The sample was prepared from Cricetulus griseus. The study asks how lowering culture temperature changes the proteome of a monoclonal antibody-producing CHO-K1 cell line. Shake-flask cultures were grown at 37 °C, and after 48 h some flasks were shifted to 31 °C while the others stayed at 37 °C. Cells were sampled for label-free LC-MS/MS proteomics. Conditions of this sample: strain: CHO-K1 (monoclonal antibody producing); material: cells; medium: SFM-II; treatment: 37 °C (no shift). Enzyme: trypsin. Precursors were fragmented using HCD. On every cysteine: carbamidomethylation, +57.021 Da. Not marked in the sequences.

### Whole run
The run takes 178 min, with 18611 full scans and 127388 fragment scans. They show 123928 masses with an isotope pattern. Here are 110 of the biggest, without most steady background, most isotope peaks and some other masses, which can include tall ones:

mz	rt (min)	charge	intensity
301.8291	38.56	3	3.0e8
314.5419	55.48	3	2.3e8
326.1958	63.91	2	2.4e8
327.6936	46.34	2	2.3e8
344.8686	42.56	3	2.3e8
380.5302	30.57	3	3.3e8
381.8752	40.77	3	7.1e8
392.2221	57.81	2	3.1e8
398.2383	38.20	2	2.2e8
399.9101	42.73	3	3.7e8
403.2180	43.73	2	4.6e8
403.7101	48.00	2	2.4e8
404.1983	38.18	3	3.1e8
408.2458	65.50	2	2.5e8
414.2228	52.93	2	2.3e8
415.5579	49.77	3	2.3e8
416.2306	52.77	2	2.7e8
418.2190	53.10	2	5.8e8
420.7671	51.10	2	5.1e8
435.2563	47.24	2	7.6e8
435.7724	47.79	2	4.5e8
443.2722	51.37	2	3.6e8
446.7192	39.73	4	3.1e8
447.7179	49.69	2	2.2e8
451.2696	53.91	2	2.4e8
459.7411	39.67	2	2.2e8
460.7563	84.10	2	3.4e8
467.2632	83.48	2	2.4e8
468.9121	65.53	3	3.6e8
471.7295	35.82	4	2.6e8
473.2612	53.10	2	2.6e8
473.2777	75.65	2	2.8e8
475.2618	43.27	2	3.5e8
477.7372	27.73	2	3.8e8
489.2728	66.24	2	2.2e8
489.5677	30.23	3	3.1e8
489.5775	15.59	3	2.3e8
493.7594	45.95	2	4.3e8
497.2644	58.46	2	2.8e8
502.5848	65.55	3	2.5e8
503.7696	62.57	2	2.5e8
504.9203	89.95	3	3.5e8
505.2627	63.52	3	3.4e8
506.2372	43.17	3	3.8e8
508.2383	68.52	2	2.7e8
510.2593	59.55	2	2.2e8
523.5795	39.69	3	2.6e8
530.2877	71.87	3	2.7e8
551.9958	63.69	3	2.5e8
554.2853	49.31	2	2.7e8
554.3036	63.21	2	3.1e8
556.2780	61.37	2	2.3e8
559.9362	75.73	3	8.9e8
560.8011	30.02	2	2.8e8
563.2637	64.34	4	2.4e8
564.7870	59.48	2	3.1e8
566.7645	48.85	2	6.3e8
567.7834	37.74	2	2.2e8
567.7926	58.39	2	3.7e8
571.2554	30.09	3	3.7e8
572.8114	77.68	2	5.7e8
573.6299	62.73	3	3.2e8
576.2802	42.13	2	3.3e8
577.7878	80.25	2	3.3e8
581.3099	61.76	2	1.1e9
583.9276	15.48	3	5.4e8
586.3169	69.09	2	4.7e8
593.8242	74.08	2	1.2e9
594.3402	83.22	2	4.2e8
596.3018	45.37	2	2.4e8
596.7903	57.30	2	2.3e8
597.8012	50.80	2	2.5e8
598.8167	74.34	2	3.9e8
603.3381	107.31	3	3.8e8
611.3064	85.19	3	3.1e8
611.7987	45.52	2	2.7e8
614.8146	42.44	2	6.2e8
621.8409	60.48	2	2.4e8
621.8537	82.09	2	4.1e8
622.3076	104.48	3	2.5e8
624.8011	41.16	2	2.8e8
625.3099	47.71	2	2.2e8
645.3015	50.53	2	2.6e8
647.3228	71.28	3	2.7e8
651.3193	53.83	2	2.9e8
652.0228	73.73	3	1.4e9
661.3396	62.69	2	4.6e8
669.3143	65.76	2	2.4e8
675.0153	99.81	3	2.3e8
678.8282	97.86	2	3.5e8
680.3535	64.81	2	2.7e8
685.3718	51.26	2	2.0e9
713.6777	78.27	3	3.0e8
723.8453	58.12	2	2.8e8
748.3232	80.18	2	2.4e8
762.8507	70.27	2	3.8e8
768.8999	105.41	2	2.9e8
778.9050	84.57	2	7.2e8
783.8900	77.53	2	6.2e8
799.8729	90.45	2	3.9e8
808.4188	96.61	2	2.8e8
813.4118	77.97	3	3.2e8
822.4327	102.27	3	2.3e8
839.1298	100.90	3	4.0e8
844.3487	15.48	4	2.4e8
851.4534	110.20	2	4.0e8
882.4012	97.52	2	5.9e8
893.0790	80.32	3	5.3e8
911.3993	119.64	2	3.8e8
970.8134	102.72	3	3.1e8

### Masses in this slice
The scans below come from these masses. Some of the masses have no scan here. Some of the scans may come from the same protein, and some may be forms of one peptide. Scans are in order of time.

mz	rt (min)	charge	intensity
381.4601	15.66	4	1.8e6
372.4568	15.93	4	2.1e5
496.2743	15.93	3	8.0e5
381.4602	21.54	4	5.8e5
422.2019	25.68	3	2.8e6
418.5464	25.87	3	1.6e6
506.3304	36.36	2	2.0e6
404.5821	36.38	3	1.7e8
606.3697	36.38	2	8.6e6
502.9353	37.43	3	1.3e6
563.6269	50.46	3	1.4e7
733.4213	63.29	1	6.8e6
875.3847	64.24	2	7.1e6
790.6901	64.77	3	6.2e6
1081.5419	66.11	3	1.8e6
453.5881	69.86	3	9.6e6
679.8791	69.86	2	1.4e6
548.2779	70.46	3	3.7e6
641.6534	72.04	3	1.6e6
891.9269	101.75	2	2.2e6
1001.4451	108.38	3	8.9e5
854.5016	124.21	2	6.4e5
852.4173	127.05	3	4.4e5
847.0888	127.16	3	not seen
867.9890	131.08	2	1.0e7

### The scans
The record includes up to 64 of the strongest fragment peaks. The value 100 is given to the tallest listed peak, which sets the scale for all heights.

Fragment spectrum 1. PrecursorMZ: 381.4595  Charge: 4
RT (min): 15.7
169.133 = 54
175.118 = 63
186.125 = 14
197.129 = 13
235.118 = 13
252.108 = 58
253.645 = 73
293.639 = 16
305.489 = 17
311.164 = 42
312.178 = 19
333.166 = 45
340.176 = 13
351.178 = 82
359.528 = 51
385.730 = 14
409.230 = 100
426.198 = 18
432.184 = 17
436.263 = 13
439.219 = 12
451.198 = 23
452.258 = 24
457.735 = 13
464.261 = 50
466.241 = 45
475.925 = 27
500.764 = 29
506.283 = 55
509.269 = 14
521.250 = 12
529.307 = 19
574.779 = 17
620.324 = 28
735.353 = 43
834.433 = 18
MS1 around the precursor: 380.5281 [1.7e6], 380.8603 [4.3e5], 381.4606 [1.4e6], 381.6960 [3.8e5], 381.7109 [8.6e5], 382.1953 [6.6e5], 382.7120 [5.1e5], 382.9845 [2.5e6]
Ions assigned: {"y1 +R": 175.118, "y2 +H": 312.178, "y3 +P": 409.230, "y4 +P": 506.283, "y4²⁺": 253.645, "y5 +N": 620.324, "y6 +D": 735.353, "y7 +V": 834.433, "y8²⁺ +P": 466.241, "y8³⁺": 311.164, "b2 +HN": 252.108, "b3 +V": 351.178, "b4 +I": 464.261, "b8²⁺": 452.258, "b9²⁺ +N": 509.269, "y8-NH3²⁺": 457.735, "b3-H2O": 333.166, "b7-H2O²⁺": 385.730, "b9-NH3²⁺": 500.764, "internal-PV-CO": 169.133, "internal-PV": 197.129, "internal-PH": 235.118, "internal-PVDN": 426.198}
Best match: HNVIKPVDNPPHR [0.99]

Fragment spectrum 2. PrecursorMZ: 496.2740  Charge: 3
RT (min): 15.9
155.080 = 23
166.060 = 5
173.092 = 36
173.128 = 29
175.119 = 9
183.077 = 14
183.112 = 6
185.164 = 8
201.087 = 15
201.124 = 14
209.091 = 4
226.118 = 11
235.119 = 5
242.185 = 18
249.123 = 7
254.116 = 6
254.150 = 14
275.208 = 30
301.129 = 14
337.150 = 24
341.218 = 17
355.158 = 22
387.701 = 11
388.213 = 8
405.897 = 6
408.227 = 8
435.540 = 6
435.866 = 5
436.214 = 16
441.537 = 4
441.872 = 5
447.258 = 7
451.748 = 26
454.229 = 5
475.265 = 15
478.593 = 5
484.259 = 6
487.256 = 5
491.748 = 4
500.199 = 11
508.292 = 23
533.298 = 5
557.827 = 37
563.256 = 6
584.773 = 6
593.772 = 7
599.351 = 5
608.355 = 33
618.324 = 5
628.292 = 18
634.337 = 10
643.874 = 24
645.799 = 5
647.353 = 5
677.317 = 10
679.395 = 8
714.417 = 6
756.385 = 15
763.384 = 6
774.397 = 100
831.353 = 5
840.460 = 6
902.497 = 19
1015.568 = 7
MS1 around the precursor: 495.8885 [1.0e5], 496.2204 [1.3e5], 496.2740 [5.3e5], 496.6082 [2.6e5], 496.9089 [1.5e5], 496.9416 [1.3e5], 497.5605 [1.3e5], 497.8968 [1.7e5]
Ions assigned: {"y2 +KK": 275.208, "y4 +GD": 447.258, "y7 +PTE": 774.397, "y7²⁺": 387.701, "y8 +K": 902.497, "y8²⁺": 451.748, "y9 +I": 1015.568, "y9²⁺": 508.292, "y10²⁺ +V": 557.827, "y11²⁺ +T": 608.355, "y12²⁺ +A": 643.874, "y13²⁺ +A": 679.395, "b2 +EA": 201.087, "y7-H2O": 756.385, "y11-H2O²⁺": 599.351, "b2-H2O": 183.077, "b3-H2O": 254.116, "b4-H2O": 355.158, "b5-H2O": 454.229, "a2": 173.092, "internal-TV-CO": 173.128, "internal-TV-H2O": 183.112, "internal-TV": 201.124, "internal-IK": 242.185, "internal-PTEGD": 500.199, "internal-PTEGDK": 628.292}
Best match: EAATVIKPTEGDKK [0.99]

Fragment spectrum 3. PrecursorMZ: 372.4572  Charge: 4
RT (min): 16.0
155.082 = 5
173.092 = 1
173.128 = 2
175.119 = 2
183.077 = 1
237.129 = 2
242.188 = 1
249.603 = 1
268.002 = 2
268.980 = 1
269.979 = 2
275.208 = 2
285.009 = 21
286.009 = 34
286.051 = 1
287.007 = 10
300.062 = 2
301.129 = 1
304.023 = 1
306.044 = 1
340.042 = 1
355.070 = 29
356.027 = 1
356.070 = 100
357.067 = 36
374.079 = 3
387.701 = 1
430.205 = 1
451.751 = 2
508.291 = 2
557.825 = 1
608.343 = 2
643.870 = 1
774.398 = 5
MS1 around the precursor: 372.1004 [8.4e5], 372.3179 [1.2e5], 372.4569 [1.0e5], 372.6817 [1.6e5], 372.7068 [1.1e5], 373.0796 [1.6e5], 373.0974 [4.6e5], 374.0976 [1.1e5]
Same neutral mass as scan 2, at another charge and at about the same time. The peaks in common include that scan's y2, y7, y7²⁺, y8²⁺, y9²⁺, y10²⁺, y11²⁺ and y12²⁺.
Ions assigned: {"y2 +KK": 275.208, "y7": 774.398, "y7²⁺": 387.701, "y8²⁺ +K": 451.751, "y9²⁺ +I": 508.291, "y10²⁺ +V": 557.825, "y11²⁺ +T": 608.343, "y12²⁺ +A": 643.870, "b2-H2O": 183.077, "a2": 173.092}
Best match: EAATVIKPTEGDKK [0.90]

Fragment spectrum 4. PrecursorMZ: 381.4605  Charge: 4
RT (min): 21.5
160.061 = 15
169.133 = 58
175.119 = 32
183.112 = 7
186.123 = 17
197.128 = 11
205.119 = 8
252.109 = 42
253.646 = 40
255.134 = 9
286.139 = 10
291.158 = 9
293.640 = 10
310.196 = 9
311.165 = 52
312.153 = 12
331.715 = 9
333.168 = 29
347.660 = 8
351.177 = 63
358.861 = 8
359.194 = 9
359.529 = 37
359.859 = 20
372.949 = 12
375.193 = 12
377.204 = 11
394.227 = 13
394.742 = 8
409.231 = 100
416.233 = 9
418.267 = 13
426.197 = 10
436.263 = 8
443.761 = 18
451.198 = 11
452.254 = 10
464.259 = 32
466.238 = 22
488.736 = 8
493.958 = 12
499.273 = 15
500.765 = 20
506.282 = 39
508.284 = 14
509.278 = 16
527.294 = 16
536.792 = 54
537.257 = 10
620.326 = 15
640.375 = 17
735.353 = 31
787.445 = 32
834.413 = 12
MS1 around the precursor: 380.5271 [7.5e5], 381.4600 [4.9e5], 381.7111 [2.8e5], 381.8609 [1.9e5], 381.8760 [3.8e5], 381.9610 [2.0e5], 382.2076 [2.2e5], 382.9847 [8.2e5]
The same precursor as scan 1, but 6 min later. Recurring here: that scan's y1, y3, y4, y4²⁺, y5, y6, y8²⁺ and y8³⁺.
Ions assigned: {"y1 +R": 175.119, "y3 +PH": 409.231, "y3²⁺": 205.119, "y4 +P": 506.282, "y4²⁺": 253.646, "y5 +N": 620.326, "y6 +D": 735.353, "y7 +V": 834.413, "y8²⁺ +P": 466.238, "y8³⁺": 311.165, "b2 +HN": 252.109, "b3 +V": 351.177, "b4 +I": 464.259, "b7²⁺ +KPV": 394.742, "b8²⁺ +D": 452.254, "b9²⁺ +N": 509.278, "b3-H2O": 333.168, "b9-NH3²⁺": 500.765, "a4": 436.263, "precursor-NH3⁴⁺": 377.204, "internal-PV-CO": 169.133, "internal-PV": 197.128, "internal-PVD": 312.153, "internal-PVDN": 426.197}
Best match: HNVIKPVDNPPHR [0.99]

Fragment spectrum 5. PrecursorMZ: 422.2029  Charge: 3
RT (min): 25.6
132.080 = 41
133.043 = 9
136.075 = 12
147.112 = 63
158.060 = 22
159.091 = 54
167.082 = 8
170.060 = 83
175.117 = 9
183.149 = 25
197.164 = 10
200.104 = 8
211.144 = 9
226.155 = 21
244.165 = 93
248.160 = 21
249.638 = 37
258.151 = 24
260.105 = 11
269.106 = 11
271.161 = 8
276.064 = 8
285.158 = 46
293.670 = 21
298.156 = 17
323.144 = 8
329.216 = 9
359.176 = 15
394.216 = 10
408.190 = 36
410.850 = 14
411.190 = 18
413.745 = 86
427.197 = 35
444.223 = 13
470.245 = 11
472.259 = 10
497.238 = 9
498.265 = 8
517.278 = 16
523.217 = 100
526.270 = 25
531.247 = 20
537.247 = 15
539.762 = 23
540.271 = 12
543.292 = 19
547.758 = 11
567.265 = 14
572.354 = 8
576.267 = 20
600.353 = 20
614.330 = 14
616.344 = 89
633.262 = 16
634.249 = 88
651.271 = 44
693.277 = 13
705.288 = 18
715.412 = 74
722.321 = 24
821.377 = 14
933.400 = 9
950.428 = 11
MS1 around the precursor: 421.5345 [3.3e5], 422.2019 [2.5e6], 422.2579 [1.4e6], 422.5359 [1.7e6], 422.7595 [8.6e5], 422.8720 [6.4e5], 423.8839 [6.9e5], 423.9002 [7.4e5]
Ions assigned: {"y1 +K": 147.112, "y2 +T": 248.160, "y3 +C": 408.190, "y4 +D": 523.217, "y5 +Q": 651.271, "y7 +VA": 821.377, "y7²⁺": 411.190, "y8 +E": 950.428, "y9²⁺ +K": 539.762, "b3 +WKE": 444.223, "b4 +V": 543.292, "b5 +A": 614.330, "y5-H2O": 633.262, "y5-NH3": 634.249, "y6-NH3": 705.288, "y8-NH3": 933.400, "y9-NH3²⁺": 531.247, "b2-NH3": 298.156, "b3-NH3": 427.197, "b4-NH3": 526.270, "internal-AQ": 200.104, "internal-DC": 276.064, "imm. C(cam)": 133.043, "imm. W": 159.091}
Best match: WKEVAQDCTK [0.99]
Probably mixed in: KVVCIPK [z=2] - y2 244.165, y4 517.278, b5 600.353, y5 616.344, y6 715.412

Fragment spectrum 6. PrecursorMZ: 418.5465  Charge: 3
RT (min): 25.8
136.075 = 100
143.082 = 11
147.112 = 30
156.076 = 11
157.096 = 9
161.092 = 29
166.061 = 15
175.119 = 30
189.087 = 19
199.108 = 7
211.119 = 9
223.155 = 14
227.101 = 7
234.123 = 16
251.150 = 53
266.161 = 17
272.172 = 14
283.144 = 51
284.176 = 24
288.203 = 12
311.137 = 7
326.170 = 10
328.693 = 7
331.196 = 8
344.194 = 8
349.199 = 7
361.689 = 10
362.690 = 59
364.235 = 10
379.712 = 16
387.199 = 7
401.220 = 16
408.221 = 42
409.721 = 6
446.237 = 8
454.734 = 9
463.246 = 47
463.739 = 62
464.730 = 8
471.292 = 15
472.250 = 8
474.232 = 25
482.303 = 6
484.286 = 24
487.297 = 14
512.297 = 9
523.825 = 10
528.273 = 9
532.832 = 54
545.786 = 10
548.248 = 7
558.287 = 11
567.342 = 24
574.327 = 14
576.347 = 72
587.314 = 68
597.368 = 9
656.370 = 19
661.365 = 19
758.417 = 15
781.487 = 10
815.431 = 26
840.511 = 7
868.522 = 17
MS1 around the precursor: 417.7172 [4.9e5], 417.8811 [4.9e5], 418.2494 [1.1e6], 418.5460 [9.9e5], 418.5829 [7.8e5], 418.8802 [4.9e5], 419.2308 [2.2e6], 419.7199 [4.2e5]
Ions assigned: {"y1 +R": 175.119, "y2 +P": 272.172, "y4 +SK": 487.297, "y5 +S": 574.327, "y6 +S": 661.365, "y7 +P": 758.417, "y7²⁺": 379.712, "y8 +G": 815.431, "y8²⁺": 408.221, "y9²⁺ +Q": 472.250, "y10²⁺ +F": 545.786, "b2 +YF": 311.137, "y9-H2O²⁺": 463.246, "y9-NH3²⁺": 463.739, "a2": 283.144, "imm. Y": 136.075}
Best match: YFQGPSSSKPR [0.99]

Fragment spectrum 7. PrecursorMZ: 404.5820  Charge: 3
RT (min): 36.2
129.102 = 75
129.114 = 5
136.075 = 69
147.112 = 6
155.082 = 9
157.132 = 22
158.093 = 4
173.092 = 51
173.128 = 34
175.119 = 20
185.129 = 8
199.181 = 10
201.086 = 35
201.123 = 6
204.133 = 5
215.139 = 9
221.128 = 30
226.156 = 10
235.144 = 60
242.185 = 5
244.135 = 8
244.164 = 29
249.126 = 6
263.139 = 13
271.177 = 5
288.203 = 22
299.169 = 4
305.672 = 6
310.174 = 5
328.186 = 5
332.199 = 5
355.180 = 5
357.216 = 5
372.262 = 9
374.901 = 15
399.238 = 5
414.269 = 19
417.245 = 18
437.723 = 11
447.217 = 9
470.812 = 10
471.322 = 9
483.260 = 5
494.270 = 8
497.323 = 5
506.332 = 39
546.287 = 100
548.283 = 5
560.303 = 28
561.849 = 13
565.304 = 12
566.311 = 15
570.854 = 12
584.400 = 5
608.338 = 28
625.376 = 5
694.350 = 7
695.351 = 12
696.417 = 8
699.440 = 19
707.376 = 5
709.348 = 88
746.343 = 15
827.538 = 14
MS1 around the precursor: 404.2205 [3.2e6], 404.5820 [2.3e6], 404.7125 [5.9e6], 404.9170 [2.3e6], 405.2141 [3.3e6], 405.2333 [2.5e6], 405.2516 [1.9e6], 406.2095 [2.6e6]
Ions assigned: {"y1 +K": 147.112, "y2 +P": 244.164, "y3 +K": 372.262, "y4 +V": 471.322, "y6 +DL": 699.440, "y7 +K": 827.538, "y7²⁺": 414.269, "y8²⁺ +I": 470.812, "y9²⁺ +A": 506.332, "y10²⁺ +E": 570.854, "b2 +AE": 201.086, "y1-H2O": 129.102, "y2-H2O": 226.156, "y9-H2O²⁺": 497.323, "y10-H2O²⁺": 561.849, "a2": 173.092, "internal-DLV": 328.186}
Best match: AEAIKDLVKPK [0.99]

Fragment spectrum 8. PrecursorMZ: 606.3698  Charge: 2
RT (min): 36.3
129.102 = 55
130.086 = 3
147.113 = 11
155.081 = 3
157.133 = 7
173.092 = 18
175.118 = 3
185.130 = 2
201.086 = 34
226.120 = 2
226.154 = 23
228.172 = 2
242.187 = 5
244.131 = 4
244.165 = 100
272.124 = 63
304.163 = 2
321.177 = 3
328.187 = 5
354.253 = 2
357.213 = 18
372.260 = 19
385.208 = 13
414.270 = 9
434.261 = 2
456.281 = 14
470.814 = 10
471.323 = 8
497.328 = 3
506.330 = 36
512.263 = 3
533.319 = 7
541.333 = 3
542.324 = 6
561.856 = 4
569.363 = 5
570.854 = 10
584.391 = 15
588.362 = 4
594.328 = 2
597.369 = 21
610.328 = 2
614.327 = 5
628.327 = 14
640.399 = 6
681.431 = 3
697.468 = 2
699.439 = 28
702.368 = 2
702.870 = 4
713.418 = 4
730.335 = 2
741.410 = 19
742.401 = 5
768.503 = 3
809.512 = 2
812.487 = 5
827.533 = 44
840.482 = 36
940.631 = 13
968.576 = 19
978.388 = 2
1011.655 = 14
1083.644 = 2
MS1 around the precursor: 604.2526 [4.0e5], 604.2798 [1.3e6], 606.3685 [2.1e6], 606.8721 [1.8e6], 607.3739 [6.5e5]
The same neutral mass as scan 7, at another charge and at about the same time. Recurring here: scan 7's y3, y4, y6, y7, y7²⁺, y8²⁺, y9²⁺ and y10²⁺.
Ions assigned: {"y1 +K": 147.113, "y2 +P": 244.165, "y3 +K": 372.260, "y4 +V": 471.323, "y6 +DL": 699.439, "y7 +K": 827.533, "y7²⁺": 414.270, "y8²⁺ +I": 470.814, "y9 +A": 1011.655, "y9²⁺": 506.330, "y10²⁺ +E": 570.854, "b2 +AE": 201.086, "b3 +A": 272.124, "b4 +I": 385.208, "b6 +KD": 628.327, "b7 +L": 741.410, "b8 +V": 840.482, "b9 +K": 968.576, "b10²⁺ +P": 533.319, "y1-H2O": 129.102, "y1-NH3": 130.086, "y2-H2O": 226.154, "y6-H2O": 681.431, "y9-H2O²⁺": 497.328, "a2": 173.092, "a3": 244.131, "a4": 357.213, "a7": 713.418, "a8": 812.487, "precursor-H2O²⁺": 597.369, "internal-AI-CO": 157.133, "internal-AI": 185.130, "internal-VK": 228.172, "internal-IK": 242.187, "internal-DLV": 328.187, "internal-KDLV": 456.281}
Best match: AEAIKDLVKPK [0.99]

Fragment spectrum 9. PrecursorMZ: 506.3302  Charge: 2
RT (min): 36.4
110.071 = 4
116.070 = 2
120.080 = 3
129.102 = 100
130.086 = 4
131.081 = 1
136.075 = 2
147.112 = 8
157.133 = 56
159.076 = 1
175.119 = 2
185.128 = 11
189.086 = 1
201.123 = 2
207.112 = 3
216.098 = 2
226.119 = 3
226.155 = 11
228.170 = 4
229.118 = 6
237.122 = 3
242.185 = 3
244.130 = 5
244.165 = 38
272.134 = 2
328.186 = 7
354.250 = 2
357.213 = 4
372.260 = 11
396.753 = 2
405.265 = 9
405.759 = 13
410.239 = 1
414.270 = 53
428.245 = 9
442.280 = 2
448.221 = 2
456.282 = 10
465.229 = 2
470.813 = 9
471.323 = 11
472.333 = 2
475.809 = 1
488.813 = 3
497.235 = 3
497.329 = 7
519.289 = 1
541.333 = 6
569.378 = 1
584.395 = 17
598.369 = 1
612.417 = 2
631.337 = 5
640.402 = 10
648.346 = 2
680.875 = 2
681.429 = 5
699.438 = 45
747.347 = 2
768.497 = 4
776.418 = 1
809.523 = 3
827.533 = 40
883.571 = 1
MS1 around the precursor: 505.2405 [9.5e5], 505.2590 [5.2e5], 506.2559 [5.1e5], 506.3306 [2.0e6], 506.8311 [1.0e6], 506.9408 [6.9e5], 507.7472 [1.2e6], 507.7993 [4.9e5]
Ions assigned: {"y1 +K": 147.112, "y2 +P": 244.165, "y3 +K": 372.260, "y4 +V": 471.323, "y6 +DL": 699.438, "y7 +K": 827.533, "y7²⁺": 414.270, "y8²⁺ +I": 470.813, "b2 +AI": 185.128, "b4 +KD": 428.245, "b5 +L": 541.333, "b6 +V": 640.402, "b7 +K": 768.497, "y1-H2O": 129.102, "y1-NH3": 130.086, "y2-H2O": 226.155, "y3-H2O": 354.250, "y6-H2O": 681.429, "y7-H2O": 809.523, "y7-H2O²⁺": 405.265, "y7-NH3²⁺": 405.759, "b4-H2O": 410.239, "a2": 157.133, "precursor-H2O²⁺": 497.329, "internal-DL-CO": 201.123, "internal-VK": 228.170, "internal-DL": 229.118, "internal-IK": 242.185, "internal-KD": 244.130, "internal-DLV": 328.186, "internal-IKD": 357.213, "internal-KDLV": 456.282}
Best match: AIKDLVKPK [0.50]; else AIKDIVKPK [0.50]
The sequence fits with Ile and with Leu.

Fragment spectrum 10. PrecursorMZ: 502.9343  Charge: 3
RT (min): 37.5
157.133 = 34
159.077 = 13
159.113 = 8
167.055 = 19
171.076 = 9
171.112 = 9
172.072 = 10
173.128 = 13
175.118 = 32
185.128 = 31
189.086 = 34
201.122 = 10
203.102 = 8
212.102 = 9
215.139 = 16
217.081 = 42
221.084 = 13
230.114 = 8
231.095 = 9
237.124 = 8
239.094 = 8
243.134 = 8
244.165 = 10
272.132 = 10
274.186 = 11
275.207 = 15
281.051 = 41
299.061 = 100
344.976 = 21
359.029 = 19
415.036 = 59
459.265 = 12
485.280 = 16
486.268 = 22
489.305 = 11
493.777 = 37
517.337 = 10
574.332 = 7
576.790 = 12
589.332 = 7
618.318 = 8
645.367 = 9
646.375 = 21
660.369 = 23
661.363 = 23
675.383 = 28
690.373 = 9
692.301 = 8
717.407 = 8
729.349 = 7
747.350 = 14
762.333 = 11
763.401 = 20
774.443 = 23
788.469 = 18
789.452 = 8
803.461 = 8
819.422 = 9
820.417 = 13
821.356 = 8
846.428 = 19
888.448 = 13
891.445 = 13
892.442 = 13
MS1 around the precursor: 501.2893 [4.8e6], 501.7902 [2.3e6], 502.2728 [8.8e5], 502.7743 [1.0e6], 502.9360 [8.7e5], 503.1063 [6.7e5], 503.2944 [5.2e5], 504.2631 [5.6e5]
Ions assigned: {"y2 +KK": 275.207, "y4 +EL": 517.337, "y5 +E": 646.375, "y11²⁺": 645.367, "b2 +SE": 217.081, "b7": 747.350, "a2": 189.086}
Best match: SELKSDSIEELKK at M+1 [0.50]

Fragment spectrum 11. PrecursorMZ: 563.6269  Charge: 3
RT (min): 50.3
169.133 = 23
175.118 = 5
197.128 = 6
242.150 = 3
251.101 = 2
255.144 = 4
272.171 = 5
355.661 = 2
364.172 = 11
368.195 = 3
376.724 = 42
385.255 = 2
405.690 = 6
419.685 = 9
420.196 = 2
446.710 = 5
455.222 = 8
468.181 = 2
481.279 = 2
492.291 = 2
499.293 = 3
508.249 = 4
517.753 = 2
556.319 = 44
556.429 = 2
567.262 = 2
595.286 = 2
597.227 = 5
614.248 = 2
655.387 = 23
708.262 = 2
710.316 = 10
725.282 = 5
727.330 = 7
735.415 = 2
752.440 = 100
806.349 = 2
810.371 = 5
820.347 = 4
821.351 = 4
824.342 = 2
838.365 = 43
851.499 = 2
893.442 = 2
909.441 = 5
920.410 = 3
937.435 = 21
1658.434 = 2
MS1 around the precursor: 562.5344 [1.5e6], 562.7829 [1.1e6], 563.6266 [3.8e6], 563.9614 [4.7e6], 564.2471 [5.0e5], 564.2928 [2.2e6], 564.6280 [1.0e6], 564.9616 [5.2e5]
Ions assigned: {"y1 +R": 175.118, "y2 +P": 272.171, "y3 +I": 385.255, "y4 +N": 499.293, "y5 +G": 556.319, "y6 +V": 655.387, "y7 +P": 752.440, "y7²⁺": 376.724, "y8 +V": 851.499, "b2 +IQ": 242.150, "b4 +EH": 508.249, "b5 +S": 595.286, "b6 +D": 710.316, "b6²⁺": 355.661, "b7 +Q": 838.365, "b7²⁺": 419.685, "b8 +V": 937.435, "b9²⁺ +P": 517.753, "y2-NH3": 255.144, "y7-NH3": 735.415, "b7-H2O": 820.347, "b7-NH3": 821.351, "b8-NH3": 920.410, "a7": 810.371, "a8": 909.441, "internal-VP-CO": 169.133, "internal-VP": 197.128, "internal-PVGN": 368.195, "internal-HSDQ": 468.181, "internal-PVGNI": 481.279}
Best match: IQEHSDQVPVGNIPR [0.99]

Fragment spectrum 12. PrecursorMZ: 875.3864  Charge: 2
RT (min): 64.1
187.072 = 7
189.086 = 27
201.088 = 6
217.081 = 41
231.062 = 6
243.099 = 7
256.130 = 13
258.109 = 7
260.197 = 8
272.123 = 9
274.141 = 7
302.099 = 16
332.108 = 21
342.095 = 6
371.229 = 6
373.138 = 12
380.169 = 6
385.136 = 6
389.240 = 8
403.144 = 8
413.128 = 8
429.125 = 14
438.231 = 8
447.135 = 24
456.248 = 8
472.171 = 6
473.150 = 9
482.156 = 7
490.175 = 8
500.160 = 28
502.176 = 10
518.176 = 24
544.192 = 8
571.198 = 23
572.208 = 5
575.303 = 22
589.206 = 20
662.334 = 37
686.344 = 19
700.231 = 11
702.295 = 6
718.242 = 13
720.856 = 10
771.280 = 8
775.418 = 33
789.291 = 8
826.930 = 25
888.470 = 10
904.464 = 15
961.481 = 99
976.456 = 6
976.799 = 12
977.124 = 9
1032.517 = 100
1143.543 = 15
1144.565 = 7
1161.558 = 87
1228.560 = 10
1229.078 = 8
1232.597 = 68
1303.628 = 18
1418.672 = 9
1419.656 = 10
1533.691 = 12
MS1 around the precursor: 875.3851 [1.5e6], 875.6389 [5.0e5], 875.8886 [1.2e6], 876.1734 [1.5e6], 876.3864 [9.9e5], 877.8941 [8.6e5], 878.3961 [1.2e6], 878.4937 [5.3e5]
Ions assigned: {"y2 +LK": 260.197, "y3 +E": 389.240, "y5 +GE": 575.303, "y6 +S": 662.334, "y7 +L": 775.418, "y8 +E": 904.464, "y9 +G": 961.481, "y10 +A": 1032.517, "y11 +E": 1161.558, "y12 +A": 1232.597, "y13 +A": 1303.628, "y14 +D": 1418.672, "y15 +D": 1533.691, "b2 +SE": 217.081, "b3 +D": 332.108, "b4 +D": 447.135, "b5 +A": 518.176, "b6 +A": 589.206, "b7 +E": 718.242, "b8 +A": 789.291, "y3-H2O": 371.229, "y11-H2O": 1143.543, "b4-H2O": 429.125, "b5-H2O": 500.160, "b6-H2O": 571.198, "b7-H2O": 700.231, "b8-H2O": 771.280, "a2": 189.086, "a5": 490.175, "internal-DA": 187.072, "internal-AE": 201.088, "internal-DD": 231.062, "internal-DAA": 258.109, "internal-AAE": 272.123, "internal-DDA": 302.099, "internal-DDAA": 373.138, "internal-SGEE": 403.144}
Best match: SEDDAAEAGELSGEELK [0.99]

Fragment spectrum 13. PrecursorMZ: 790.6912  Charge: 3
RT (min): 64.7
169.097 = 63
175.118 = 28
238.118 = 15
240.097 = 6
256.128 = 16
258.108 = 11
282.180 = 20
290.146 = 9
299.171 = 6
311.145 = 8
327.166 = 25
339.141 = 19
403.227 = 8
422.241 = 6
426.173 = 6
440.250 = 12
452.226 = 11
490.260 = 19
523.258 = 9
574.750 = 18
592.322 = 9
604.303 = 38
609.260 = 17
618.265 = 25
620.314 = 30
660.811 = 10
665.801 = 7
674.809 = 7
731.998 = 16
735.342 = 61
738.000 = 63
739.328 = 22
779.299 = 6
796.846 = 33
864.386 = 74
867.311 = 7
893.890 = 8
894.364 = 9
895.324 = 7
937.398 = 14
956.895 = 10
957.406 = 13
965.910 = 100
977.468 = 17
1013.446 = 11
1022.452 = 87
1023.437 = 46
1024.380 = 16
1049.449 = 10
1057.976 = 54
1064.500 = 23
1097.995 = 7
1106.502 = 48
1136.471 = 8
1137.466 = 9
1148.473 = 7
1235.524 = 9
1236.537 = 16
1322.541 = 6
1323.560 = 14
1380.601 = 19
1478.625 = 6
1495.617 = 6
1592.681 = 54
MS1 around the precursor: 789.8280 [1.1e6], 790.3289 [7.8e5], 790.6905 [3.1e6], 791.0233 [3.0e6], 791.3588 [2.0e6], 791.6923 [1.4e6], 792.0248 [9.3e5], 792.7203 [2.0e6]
Ions assigned: {"y1 +R": 175.118, "y2 +D": 290.146, "y3 +L": 403.227, "y4 +S": 490.260, "y5 +N": 604.303, "y6 +M": 735.342, "y7 +E": 864.386, "y8 +L": 977.468, "y9 +S": 1064.500, "y11 +GD": 1236.537, "y13 +GS": 1380.601, "y14 +D": 1495.617, "y15 +P": 1592.681, "y15²⁺": 796.846, "y17²⁺ +GH": 893.890, "y18²⁺ +S": 937.398, "y19²⁺ +G": 965.910, "y20²⁺ +L": 1022.452, "y21²⁺ +A": 1057.976, "y22²⁺ +P": 1106.502, "y22³⁺": 738.000, "b3 +ASP": 256.128, "b4 +A": 327.166, "b5 +L": 440.250, "y19-NH3²⁺": 957.406, "y20-H2O²⁺": 1013.446, "y21-NH3²⁺": 1049.449, "b3-H2O": 238.118, "b5-H2O": 422.241, "a4": 299.171, "internal-PA": 169.097, "internal-PAL": 282.180, "internal-GSGH": 339.141}
Best match: ASPALGSGHPDGSGDSLEMNSLDR [0.99]

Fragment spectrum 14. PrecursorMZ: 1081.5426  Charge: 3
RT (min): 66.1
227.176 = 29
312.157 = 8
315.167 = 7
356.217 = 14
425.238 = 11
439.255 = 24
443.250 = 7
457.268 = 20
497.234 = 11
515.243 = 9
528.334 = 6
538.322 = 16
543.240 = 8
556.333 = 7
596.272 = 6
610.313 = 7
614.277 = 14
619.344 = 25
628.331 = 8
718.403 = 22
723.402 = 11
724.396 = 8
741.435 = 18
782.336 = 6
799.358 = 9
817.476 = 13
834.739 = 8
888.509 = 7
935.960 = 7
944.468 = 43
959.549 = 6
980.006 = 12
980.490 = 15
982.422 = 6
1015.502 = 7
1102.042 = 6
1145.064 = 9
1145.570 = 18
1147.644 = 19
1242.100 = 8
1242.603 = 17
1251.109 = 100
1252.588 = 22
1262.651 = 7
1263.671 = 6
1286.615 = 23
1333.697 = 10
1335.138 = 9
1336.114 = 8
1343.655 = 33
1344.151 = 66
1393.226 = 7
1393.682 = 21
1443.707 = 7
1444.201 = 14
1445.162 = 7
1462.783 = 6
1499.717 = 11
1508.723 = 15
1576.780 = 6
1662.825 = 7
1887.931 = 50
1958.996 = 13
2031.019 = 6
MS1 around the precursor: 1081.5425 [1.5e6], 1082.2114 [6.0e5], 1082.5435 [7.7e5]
Ions assigned: {"y5": 619.344, "y6 +V": 718.403, "y7 +V": 817.476, "y8 +A": 888.509, "y9 +A": 959.549, "y11 +ST": 1147.644, "y12 +D": 1262.651, "y13 +A": 1333.697, "y16 +SNQ": 1662.825, "y18 +PQ": 1887.931, "y18²⁺": 944.468, "y19 +A": 1958.996, "y19²⁺": 980.006, "y20²⁺ +A": 1015.502, "y23²⁺ +STA": 1145.064, "y25²⁺ +PD": 1251.109, "y26²⁺ +A": 1286.615, "y27²⁺ +D": 1344.151, "y28²⁺ +V": 1393.682, "y29²⁺ +T": 1444.201, "y30²⁺ +E": 1508.723, "b2 +LI": 227.176, "b3 +E": 356.217, "b4 +T": 457.268, "b5 +V": 556.333, "y18-NH3²⁺": 935.960, "y25-H2O²⁺": 1242.100, "y25-NH3²⁺": 1242.603, "y27-H2O²⁺": 1335.138, "y30-H2O²⁺": 1499.717, "b4-H2O": 439.255, "b5-H2O": 538.322, "b7-H2O": 724.396, "a5": 528.334, "internal-TAAA": 315.167, "internal-IETV": 443.250, "internal-PDSTAA": 543.240, "y23²⁺ isotope": 1145.570}
Best match: LIETVDAPDSTAAAPQSNQADSTAAVVTENKK [0.60]; else LIETVNAPDSTAAAPQSNQADSTAAVVTENKK at M+1 [0.30]
Another sequence also explains some of the peaks.

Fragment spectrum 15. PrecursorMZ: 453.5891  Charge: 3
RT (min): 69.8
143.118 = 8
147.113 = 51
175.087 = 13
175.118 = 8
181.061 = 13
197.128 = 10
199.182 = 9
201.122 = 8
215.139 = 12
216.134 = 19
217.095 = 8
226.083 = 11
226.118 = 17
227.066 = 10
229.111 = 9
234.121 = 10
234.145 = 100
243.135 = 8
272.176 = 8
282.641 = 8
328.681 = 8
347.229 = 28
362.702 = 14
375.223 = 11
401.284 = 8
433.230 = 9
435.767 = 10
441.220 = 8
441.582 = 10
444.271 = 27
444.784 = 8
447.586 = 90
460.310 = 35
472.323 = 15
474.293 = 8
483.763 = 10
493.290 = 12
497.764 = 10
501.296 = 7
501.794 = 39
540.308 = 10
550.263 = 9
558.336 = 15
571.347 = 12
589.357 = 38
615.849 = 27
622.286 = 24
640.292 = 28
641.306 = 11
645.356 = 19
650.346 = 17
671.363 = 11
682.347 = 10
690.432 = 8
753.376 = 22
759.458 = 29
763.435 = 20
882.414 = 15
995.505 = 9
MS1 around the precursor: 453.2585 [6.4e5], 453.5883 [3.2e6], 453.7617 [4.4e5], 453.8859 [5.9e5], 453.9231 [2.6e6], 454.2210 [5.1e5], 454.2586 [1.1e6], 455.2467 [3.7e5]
Ions assigned: {"y1 +K": 147.113, "y2 +S": 234.145, "y3 +I": 347.229, "y4 +L": 460.310, "y5 +E": 589.357, "y7 +GL": 759.458, "y9²⁺ +DK": 501.794, "y10²⁺ +L": 558.336, "y11²⁺ +D": 615.849, "y2-H2O": 216.134, "y5-H2O": 571.347, "y8-NH3²⁺": 435.767, "b2-H2O": 226.083, "b2-NH3": 227.066, "b6-NH3": 640.292, "b7-NH3": 753.376, "b8-NH3": 882.414, "b8-H2O²⁺": 441.220, "b9-NH3": 995.505, "b9-H2O²⁺": 497.764, "precursor-H2O³⁺": 447.586, "internal-IS": 201.122, "internal-LE-CO": 215.139, "internal-LE": 243.135}
Best match: QDLDKGLELISK [0.99]

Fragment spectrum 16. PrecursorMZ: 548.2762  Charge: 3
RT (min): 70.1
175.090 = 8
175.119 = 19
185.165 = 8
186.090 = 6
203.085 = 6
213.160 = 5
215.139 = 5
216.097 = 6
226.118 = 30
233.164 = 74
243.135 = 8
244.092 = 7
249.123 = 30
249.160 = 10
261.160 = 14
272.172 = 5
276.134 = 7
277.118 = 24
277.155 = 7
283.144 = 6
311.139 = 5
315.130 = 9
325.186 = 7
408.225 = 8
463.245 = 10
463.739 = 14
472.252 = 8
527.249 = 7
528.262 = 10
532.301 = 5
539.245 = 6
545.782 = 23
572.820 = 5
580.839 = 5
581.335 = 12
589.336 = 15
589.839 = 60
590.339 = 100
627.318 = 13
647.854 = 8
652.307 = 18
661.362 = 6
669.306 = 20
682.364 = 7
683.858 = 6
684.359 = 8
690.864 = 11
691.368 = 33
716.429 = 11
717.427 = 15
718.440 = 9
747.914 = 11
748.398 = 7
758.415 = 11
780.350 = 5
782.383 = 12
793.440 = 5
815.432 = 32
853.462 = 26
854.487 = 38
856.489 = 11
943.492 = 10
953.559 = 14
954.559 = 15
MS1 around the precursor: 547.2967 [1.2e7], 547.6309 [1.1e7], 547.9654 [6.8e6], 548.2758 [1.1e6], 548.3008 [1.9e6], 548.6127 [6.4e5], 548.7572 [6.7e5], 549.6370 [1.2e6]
Relative to scan 6, the neutral mass is about 389.19 Da heavier. Recurring here: that scan's y1, y2, y6, y7, y8, y8²⁺, y9²⁺ and y10²⁺.
Ions assigned: {"y1 +R": 175.119, "y2 +P": 272.172, "y6": 661.362, "y7 +P": 758.415, "y8 +G": 815.432, "y8²⁺": 408.225, "y9 +Q": 943.492, "y9²⁺": 472.252, "y10²⁺ +F": 545.782, "y11²⁺ +Y": 627.318, "y12²⁺ +L": 683.858, "b2 +FE": 277.118, "y9-H2O²⁺": 463.245, "y9-NH3²⁺": 463.739, "a2": 249.123, "y12²⁺ isotope": 684.359}
Best match: FELYFQGPSSSKPR [0.99]

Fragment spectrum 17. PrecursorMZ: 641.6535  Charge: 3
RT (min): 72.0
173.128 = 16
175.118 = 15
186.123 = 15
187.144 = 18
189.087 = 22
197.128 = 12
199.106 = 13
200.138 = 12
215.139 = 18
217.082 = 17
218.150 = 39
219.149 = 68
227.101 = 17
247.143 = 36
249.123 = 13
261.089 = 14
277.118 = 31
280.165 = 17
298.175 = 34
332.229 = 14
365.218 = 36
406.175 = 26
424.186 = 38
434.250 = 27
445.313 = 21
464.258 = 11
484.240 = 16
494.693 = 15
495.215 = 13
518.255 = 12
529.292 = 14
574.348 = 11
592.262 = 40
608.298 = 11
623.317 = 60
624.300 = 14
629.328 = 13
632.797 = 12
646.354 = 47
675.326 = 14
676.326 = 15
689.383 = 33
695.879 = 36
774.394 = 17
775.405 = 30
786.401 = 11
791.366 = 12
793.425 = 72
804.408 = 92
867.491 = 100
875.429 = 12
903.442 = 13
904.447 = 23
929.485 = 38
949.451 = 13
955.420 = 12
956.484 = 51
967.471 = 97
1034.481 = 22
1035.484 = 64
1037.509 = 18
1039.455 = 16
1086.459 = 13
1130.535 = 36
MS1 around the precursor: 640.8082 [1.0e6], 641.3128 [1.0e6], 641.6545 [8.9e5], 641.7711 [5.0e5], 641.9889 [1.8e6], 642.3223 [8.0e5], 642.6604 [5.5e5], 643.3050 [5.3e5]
Ions assigned: {"y3 +GKK": 332.229, "y4 +L": 445.313, "y6 +DE": 689.383, "y7 +D": 804.408, "y8 +Y": 967.471, "y8²⁺": 484.240, "y9 +Y": 1130.535, "b5": 646.354, "b6 +F": 793.425, "b7 +Y": 956.484, "y7-H2O": 786.401, "b3-H2O²⁺": 186.123, "b5-NH3": 629.328, "b6-H2O": 775.405}
Best match: KFLQEFYYDDELGKK [0.99]
Probably mixed in: FVMEVEVDGQK [z=2] - b2 247.143, y6 675.326, y7 774.394, y8 903.442, y9 1034.481

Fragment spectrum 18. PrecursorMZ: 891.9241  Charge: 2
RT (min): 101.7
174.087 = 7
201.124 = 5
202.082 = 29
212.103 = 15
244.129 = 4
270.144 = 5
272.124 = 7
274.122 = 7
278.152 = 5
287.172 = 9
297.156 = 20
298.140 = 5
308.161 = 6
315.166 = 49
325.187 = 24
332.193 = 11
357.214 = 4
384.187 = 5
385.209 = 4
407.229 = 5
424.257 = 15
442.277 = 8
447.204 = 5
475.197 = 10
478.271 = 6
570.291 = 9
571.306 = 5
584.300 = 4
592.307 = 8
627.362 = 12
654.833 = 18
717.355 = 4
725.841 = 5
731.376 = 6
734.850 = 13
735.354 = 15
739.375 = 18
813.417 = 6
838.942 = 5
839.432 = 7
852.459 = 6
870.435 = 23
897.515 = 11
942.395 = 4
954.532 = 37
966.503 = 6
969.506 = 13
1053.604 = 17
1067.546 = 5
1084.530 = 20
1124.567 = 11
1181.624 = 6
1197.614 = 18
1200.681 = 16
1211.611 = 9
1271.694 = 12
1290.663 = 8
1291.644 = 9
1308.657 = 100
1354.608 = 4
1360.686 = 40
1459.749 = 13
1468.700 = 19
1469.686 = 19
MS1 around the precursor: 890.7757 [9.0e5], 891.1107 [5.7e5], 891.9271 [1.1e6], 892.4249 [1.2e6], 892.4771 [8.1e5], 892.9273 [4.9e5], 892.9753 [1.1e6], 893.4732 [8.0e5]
Ions assigned: {"y2 +MK": 278.152, "y4 +SL": 478.271, "y5 +N": 592.307, "y6 +F": 739.375, "y7 +I": 852.459, "y8 +N": 966.503, "y9 +T": 1067.546, "y10 +G": 1124.567, "y11 +S": 1211.611, "y12 +P": 1308.657, "y12²⁺": 654.833, "y13 +C": 1468.700, "y13²⁺": 734.850, "b2 +NS": 202.082, "b3 +L": 315.166, "b4 +C": 475.197, "y12-H2O": 1290.663, "y12-NH3": 1291.644, "y13-H2O²⁺": 725.841, "b3-H2O": 297.156, "b3-NH3": 298.140, "a2": 174.087, "a3": 287.172, "a4": 447.204, "internal-SL": 201.124, "internal-LC": 274.122, "y13²⁺ isotope": 735.354}
Best match: NSLCPSGTNIFNSLMK [0.99]
Probably mixed in: NPLVYLDVGADGQPLGR [z=2] - b2 212.103, b3 325.187, b4 424.257, y4 442.277, y8 813.417, y9 870.435, y10 969.506, y11 1084.530, y12 1197.614, y13 1360.686, y14 1459.749

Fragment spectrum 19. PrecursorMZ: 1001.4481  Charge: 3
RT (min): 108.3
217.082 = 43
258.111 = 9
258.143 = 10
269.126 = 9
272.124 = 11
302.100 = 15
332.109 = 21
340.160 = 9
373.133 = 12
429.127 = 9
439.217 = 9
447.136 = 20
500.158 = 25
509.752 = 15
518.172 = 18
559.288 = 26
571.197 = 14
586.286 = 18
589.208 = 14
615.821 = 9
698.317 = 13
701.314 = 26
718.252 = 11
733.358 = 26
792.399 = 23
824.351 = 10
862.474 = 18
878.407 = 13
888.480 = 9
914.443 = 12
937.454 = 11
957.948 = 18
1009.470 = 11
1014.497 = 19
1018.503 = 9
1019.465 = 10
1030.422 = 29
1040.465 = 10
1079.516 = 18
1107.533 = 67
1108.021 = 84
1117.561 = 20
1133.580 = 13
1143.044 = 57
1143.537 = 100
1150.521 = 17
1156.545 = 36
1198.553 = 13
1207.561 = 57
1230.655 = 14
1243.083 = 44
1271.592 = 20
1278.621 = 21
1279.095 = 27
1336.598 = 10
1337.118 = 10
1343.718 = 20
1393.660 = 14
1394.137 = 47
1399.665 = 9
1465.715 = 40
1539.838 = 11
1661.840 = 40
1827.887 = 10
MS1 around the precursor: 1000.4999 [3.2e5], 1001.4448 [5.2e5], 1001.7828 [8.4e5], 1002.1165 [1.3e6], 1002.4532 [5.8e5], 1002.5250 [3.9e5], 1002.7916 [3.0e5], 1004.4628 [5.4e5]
Against scan 12, this peptide measures about 1252.56 Da heavier. Shared peaks include scan 12's b2, b3, b4, b5, b6 and b7. Moved by the same mass: scan 12's y5 to 1827.887 (y15 here).
Ions assigned: {"y3 +YEK": 439.217, "y4 +F": 586.286, "y5 +D": 701.314, "y8 +AEE": 1030.422, "y9 +I": 1143.537, "y10 +Q": 1271.592, "y11 +K": 1399.665, "y15": 1827.887, "y15²⁺": 914.443, "y16²⁺ +S": 957.948, "y17²⁺ +L": 1014.497, "y19²⁺ +GE": 1107.533, "y20²⁺ +A": 1143.044, "y21²⁺ +E": 1207.561, "y22²⁺ +A": 1243.083, "y23²⁺ +A": 1278.621, "b2 +SE": 217.082, "b3 +D": 332.109, "b4 +D": 447.136, "b5 +A": 518.172, "b6 +A": 589.208, "b7 +E": 718.252, "y2-H2O": 258.143, "y21-H2O²⁺": 1198.553, "b4-H2O": 429.127, "b5-H2O": 500.158, "b6-H2O": 571.197, "internal-AAE": 272.124, "internal-DDA": 302.100, "internal-DDAA": 373.133}
Best match: SEDDAAEAGELSGEELKQIAEEDFYEK [0.99]

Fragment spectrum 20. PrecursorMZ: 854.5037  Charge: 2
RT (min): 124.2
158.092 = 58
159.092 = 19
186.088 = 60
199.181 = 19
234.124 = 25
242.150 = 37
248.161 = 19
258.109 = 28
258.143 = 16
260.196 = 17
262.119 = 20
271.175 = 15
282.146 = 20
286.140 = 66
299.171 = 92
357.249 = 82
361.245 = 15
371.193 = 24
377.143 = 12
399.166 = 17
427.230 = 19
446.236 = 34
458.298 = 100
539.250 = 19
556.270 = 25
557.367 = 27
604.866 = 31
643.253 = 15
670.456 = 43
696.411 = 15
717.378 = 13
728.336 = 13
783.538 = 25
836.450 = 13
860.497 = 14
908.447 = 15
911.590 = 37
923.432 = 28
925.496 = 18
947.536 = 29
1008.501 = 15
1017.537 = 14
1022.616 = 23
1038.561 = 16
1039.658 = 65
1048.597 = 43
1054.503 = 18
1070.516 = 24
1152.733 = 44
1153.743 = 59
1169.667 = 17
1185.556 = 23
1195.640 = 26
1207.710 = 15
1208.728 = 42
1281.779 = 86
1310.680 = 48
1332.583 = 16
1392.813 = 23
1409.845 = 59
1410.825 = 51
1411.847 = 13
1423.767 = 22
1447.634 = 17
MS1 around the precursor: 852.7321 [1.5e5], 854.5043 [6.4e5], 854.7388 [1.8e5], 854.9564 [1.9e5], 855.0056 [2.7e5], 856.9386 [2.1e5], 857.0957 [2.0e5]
Ions assigned: {"y2 +IK": 260.196, "y3 +P": 357.249, "y4 +T": 458.298, "y5 +V": 557.367, "y6 +I": 670.456, "y7 +I": 783.538, "y8 +Q": 911.590, "y9 +Q": 1039.658, "y10 +L": 1152.733, "y11 +E": 1281.779, "y12 +Q": 1409.845, "b2 +NA": 186.088, "b3 +L": 299.171, "b4 +Q": 427.230, "b5 +E": 556.270, "b9": 1038.561, "y9-NH3": 1022.616, "y12-NH3": 1392.813, "y12-H2O²⁺": 696.411, "b3-NH3": 282.146, "b5-NH3": 539.250, "b8-NH3": 908.447, "a2": 158.092, "a3": 271.175, "internal-LQ": 242.150, "internal-QE": 258.109, "internal-LQE": 371.193, "y10 isotope": 1153.743}
Best match: NALQELQQIIVTPIK [0.99]

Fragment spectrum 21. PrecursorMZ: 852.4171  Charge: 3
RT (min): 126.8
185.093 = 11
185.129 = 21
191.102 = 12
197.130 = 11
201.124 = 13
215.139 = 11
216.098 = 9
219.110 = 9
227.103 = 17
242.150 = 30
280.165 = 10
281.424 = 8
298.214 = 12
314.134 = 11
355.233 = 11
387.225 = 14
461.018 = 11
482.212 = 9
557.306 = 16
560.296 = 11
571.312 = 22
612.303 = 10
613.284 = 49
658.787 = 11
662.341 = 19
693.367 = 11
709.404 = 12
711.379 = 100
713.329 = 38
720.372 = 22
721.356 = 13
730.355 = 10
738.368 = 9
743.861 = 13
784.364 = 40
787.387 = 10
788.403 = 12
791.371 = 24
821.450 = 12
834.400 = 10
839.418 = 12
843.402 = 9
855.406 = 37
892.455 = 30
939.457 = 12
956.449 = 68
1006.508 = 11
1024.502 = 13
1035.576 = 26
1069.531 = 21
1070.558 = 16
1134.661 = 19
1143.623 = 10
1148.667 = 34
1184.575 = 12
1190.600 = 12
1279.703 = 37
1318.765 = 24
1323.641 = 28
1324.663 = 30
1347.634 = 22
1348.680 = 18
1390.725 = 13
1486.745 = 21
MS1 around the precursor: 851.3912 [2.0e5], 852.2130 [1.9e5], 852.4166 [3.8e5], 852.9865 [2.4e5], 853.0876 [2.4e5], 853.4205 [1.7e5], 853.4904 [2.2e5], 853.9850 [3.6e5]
Ions assigned: {"y5": 713.329, "y6 +A": 784.364, "y7 +A": 855.406, "y8 +T": 956.449, "y9 +I": 1069.531, "y11 +DY": 1347.634, "b5": 612.303, "b6 +V": 711.379, "b9 +PES": 1024.502, "b12 +LAD": 1323.641, "b12²⁺": 662.341, "b13²⁺ +Y": 743.861, "y8-CH4SO": 892.455, "b6-H2O": 693.367, "b9-H2O": 1006.508, "b10-H2O²⁺": 560.296, "b11-H2O": 1190.600, "internal-PES": 314.134, "internal-PESLAD": 613.284}
Best match: ERQPTVPESLADYITAAYVEM[Oxidation]R [0.90]

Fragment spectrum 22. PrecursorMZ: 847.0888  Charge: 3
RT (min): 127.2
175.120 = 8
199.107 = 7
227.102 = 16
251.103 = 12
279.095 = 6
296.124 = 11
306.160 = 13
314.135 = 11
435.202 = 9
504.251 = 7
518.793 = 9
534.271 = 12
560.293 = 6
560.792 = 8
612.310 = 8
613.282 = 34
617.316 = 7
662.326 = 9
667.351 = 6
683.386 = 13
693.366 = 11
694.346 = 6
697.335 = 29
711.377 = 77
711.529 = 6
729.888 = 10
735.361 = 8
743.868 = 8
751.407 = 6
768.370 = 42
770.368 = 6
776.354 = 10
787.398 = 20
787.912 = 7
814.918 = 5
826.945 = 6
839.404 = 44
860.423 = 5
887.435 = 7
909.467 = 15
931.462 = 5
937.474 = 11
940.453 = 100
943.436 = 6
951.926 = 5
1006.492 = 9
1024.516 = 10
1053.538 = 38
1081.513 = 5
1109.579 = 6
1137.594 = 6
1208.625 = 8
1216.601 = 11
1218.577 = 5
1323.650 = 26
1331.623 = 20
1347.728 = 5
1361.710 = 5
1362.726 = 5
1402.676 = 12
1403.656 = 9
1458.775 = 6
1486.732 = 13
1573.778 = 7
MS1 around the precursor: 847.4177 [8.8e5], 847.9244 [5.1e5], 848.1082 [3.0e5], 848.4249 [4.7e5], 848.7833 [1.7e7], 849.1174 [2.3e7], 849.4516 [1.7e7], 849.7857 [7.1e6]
Compared with scan 21, the neutral mass is about 15.98 Da lighter. Recurring here: that scan's b5, b6, b9, b12, b12²⁺ and b13²⁺. Moved by the same mass: that scan's y5 to 697.335, y6 to 768.370, y7 to 839.404, y8 to 940.453, y9 to 1053.538.
Ions assigned: {"y1 +R": 175.120, "y2 +M": 306.160, "y3 +E": 435.202, "y4 +V": 534.271, "y5 +Y": 697.335, "y6 +A": 768.370, "y7 +A": 839.404, "y8 +T": 940.453, "y9 +I": 1053.538, "y10 +Y": 1216.601, "y11 +D": 1331.623, "y12 +A": 1402.676, "b5": 612.310, "b6 +V": 711.377, "b8 +PE": 937.474, "b9 +S": 1024.516, "b10 +L": 1137.594, "b11 +A": 1208.625, "b12 +D": 1323.650, "b12²⁺": 662.326, "b13 +Y": 1486.732, "b13²⁺": 743.868, "b6-H2O": 693.366, "b6-NH3": 694.346, "b9-H2O": 1006.492, "b9-NH3²⁺": 504.251, "b10-H2O²⁺": 560.293, "b10-NH3²⁺": 560.792, "b13-NH3²⁺": 735.361, "a6": 683.386, "internal-PT": 199.107, "internal-PE": 227.102, "internal-DY-CO": 251.103, "internal-DY": 279.095, "internal-PES-H2O": 296.124, "internal-PES": 314.135, "internal-PESLAD": 613.282}
Best match: ERQPTVPESLADYITAAYVEMR [0.99]

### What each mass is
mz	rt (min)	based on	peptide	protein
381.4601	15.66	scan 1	HNVIKPVDNPPHR	Rpap3
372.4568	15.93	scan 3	EAATVIKPTEGDKK	Rpap3
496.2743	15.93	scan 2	EAATVIKPTEGDKK	Rpap3
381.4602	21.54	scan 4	HNVIKPVDNPPHR	Rpap3
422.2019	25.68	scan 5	WKEVAQDCTK	Mitochondrial import receptor subunit TOM70 (A0A8C2L7S6)
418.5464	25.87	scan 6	YFQGPSSSKPR	Mcm7
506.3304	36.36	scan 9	AIKDLVKPK (I or L uncertain)	Large ribosomal subunit protein eL29 (A0A061I857)
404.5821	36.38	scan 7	AEAIKDLVKPK	Large ribosomal subunit protein eL29 (A0A061I857)
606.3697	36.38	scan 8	AEAIKDLVKPK	Large ribosomal subunit protein eL29 (A0A061I857)
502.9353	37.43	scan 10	SELKSDSIEELKK at M+1 (uncertain)	Rpap3, if the peptide is right
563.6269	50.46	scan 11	IQEHSDQVPVGNIPR	Mcm7
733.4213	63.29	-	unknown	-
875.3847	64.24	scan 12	SEDDAAEAGELSGEELK	Mcm7
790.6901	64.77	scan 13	ASPALGSGHPDGSGDSLEMNSLDR	Mitochondrial import receptor subunit TOM70 (A0A8C2L7S6)
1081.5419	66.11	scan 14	LIETVDAPDSTAAAPQSNQADSTAAVVTENKK (uncertain)	Rpap3 (or a close relative), if the peptide is right
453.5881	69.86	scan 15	QDLDKGLELISK	Mitochondrial import receptor subunit TOM70 (A0A8C2L7S6)
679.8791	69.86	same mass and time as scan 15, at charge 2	QDLDKGLELISK	Mitochondrial import receptor subunit TOM70 (A0A8C2L7S6)
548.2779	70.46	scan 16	FELYFQGPSSSKPR	Mcm7
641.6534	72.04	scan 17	KFLQEFYYDDELGKK	Mcm7
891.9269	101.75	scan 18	NSLCPSGTNIFNSLMK	Cd81
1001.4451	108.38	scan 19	SEDDAAEAGELSGEELKQIAEEDFYEK	Mcm7
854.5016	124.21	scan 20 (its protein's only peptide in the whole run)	NALQELQQIIVTPIK	Protein Smaug-like 2 (G3HJD1) (rests on one peptide)
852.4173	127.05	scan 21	ERQPTVPESLADYITAAYVEM[Oxidation]R	Mcm7
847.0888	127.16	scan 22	ERQPTVPESLADYITAAYVEMR	Mcm7
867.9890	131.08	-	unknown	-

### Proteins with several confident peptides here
- Scans 1, 2, 3 and 4: 2 peptides of RNA polymerase II-associated protein 3 (Rpap3, A0A061IKA8). These scans cover residues 258-271 and 414-426 of its 661 residues. Scans 10 and 14 may belong here too.
- Scans 5, 13 and 15: 3 peptides of Mitochondrial import receptor subunit TOM70 (A0A8C2L7S6). These scans cover residues 95-118, 174-183 and 541-552 of its 624 residues.
- Scans 6, 11, 12, 16, 17, 19, 21 and 22: 7 peptides of DNA replication licensing factor MCM7 (Mcm7, A0A8C2MVH8). These scans cover residues 15-29, 134-147, 237-251, 309-335 and 568-589 of its 719 residues.
- Scans 7, 8 and 9: 2 peptides of Large ribosomal subunit protein eL29 (H671_4g12093, A0A061I857). These scans cover residues 513-523 of its 600 residues.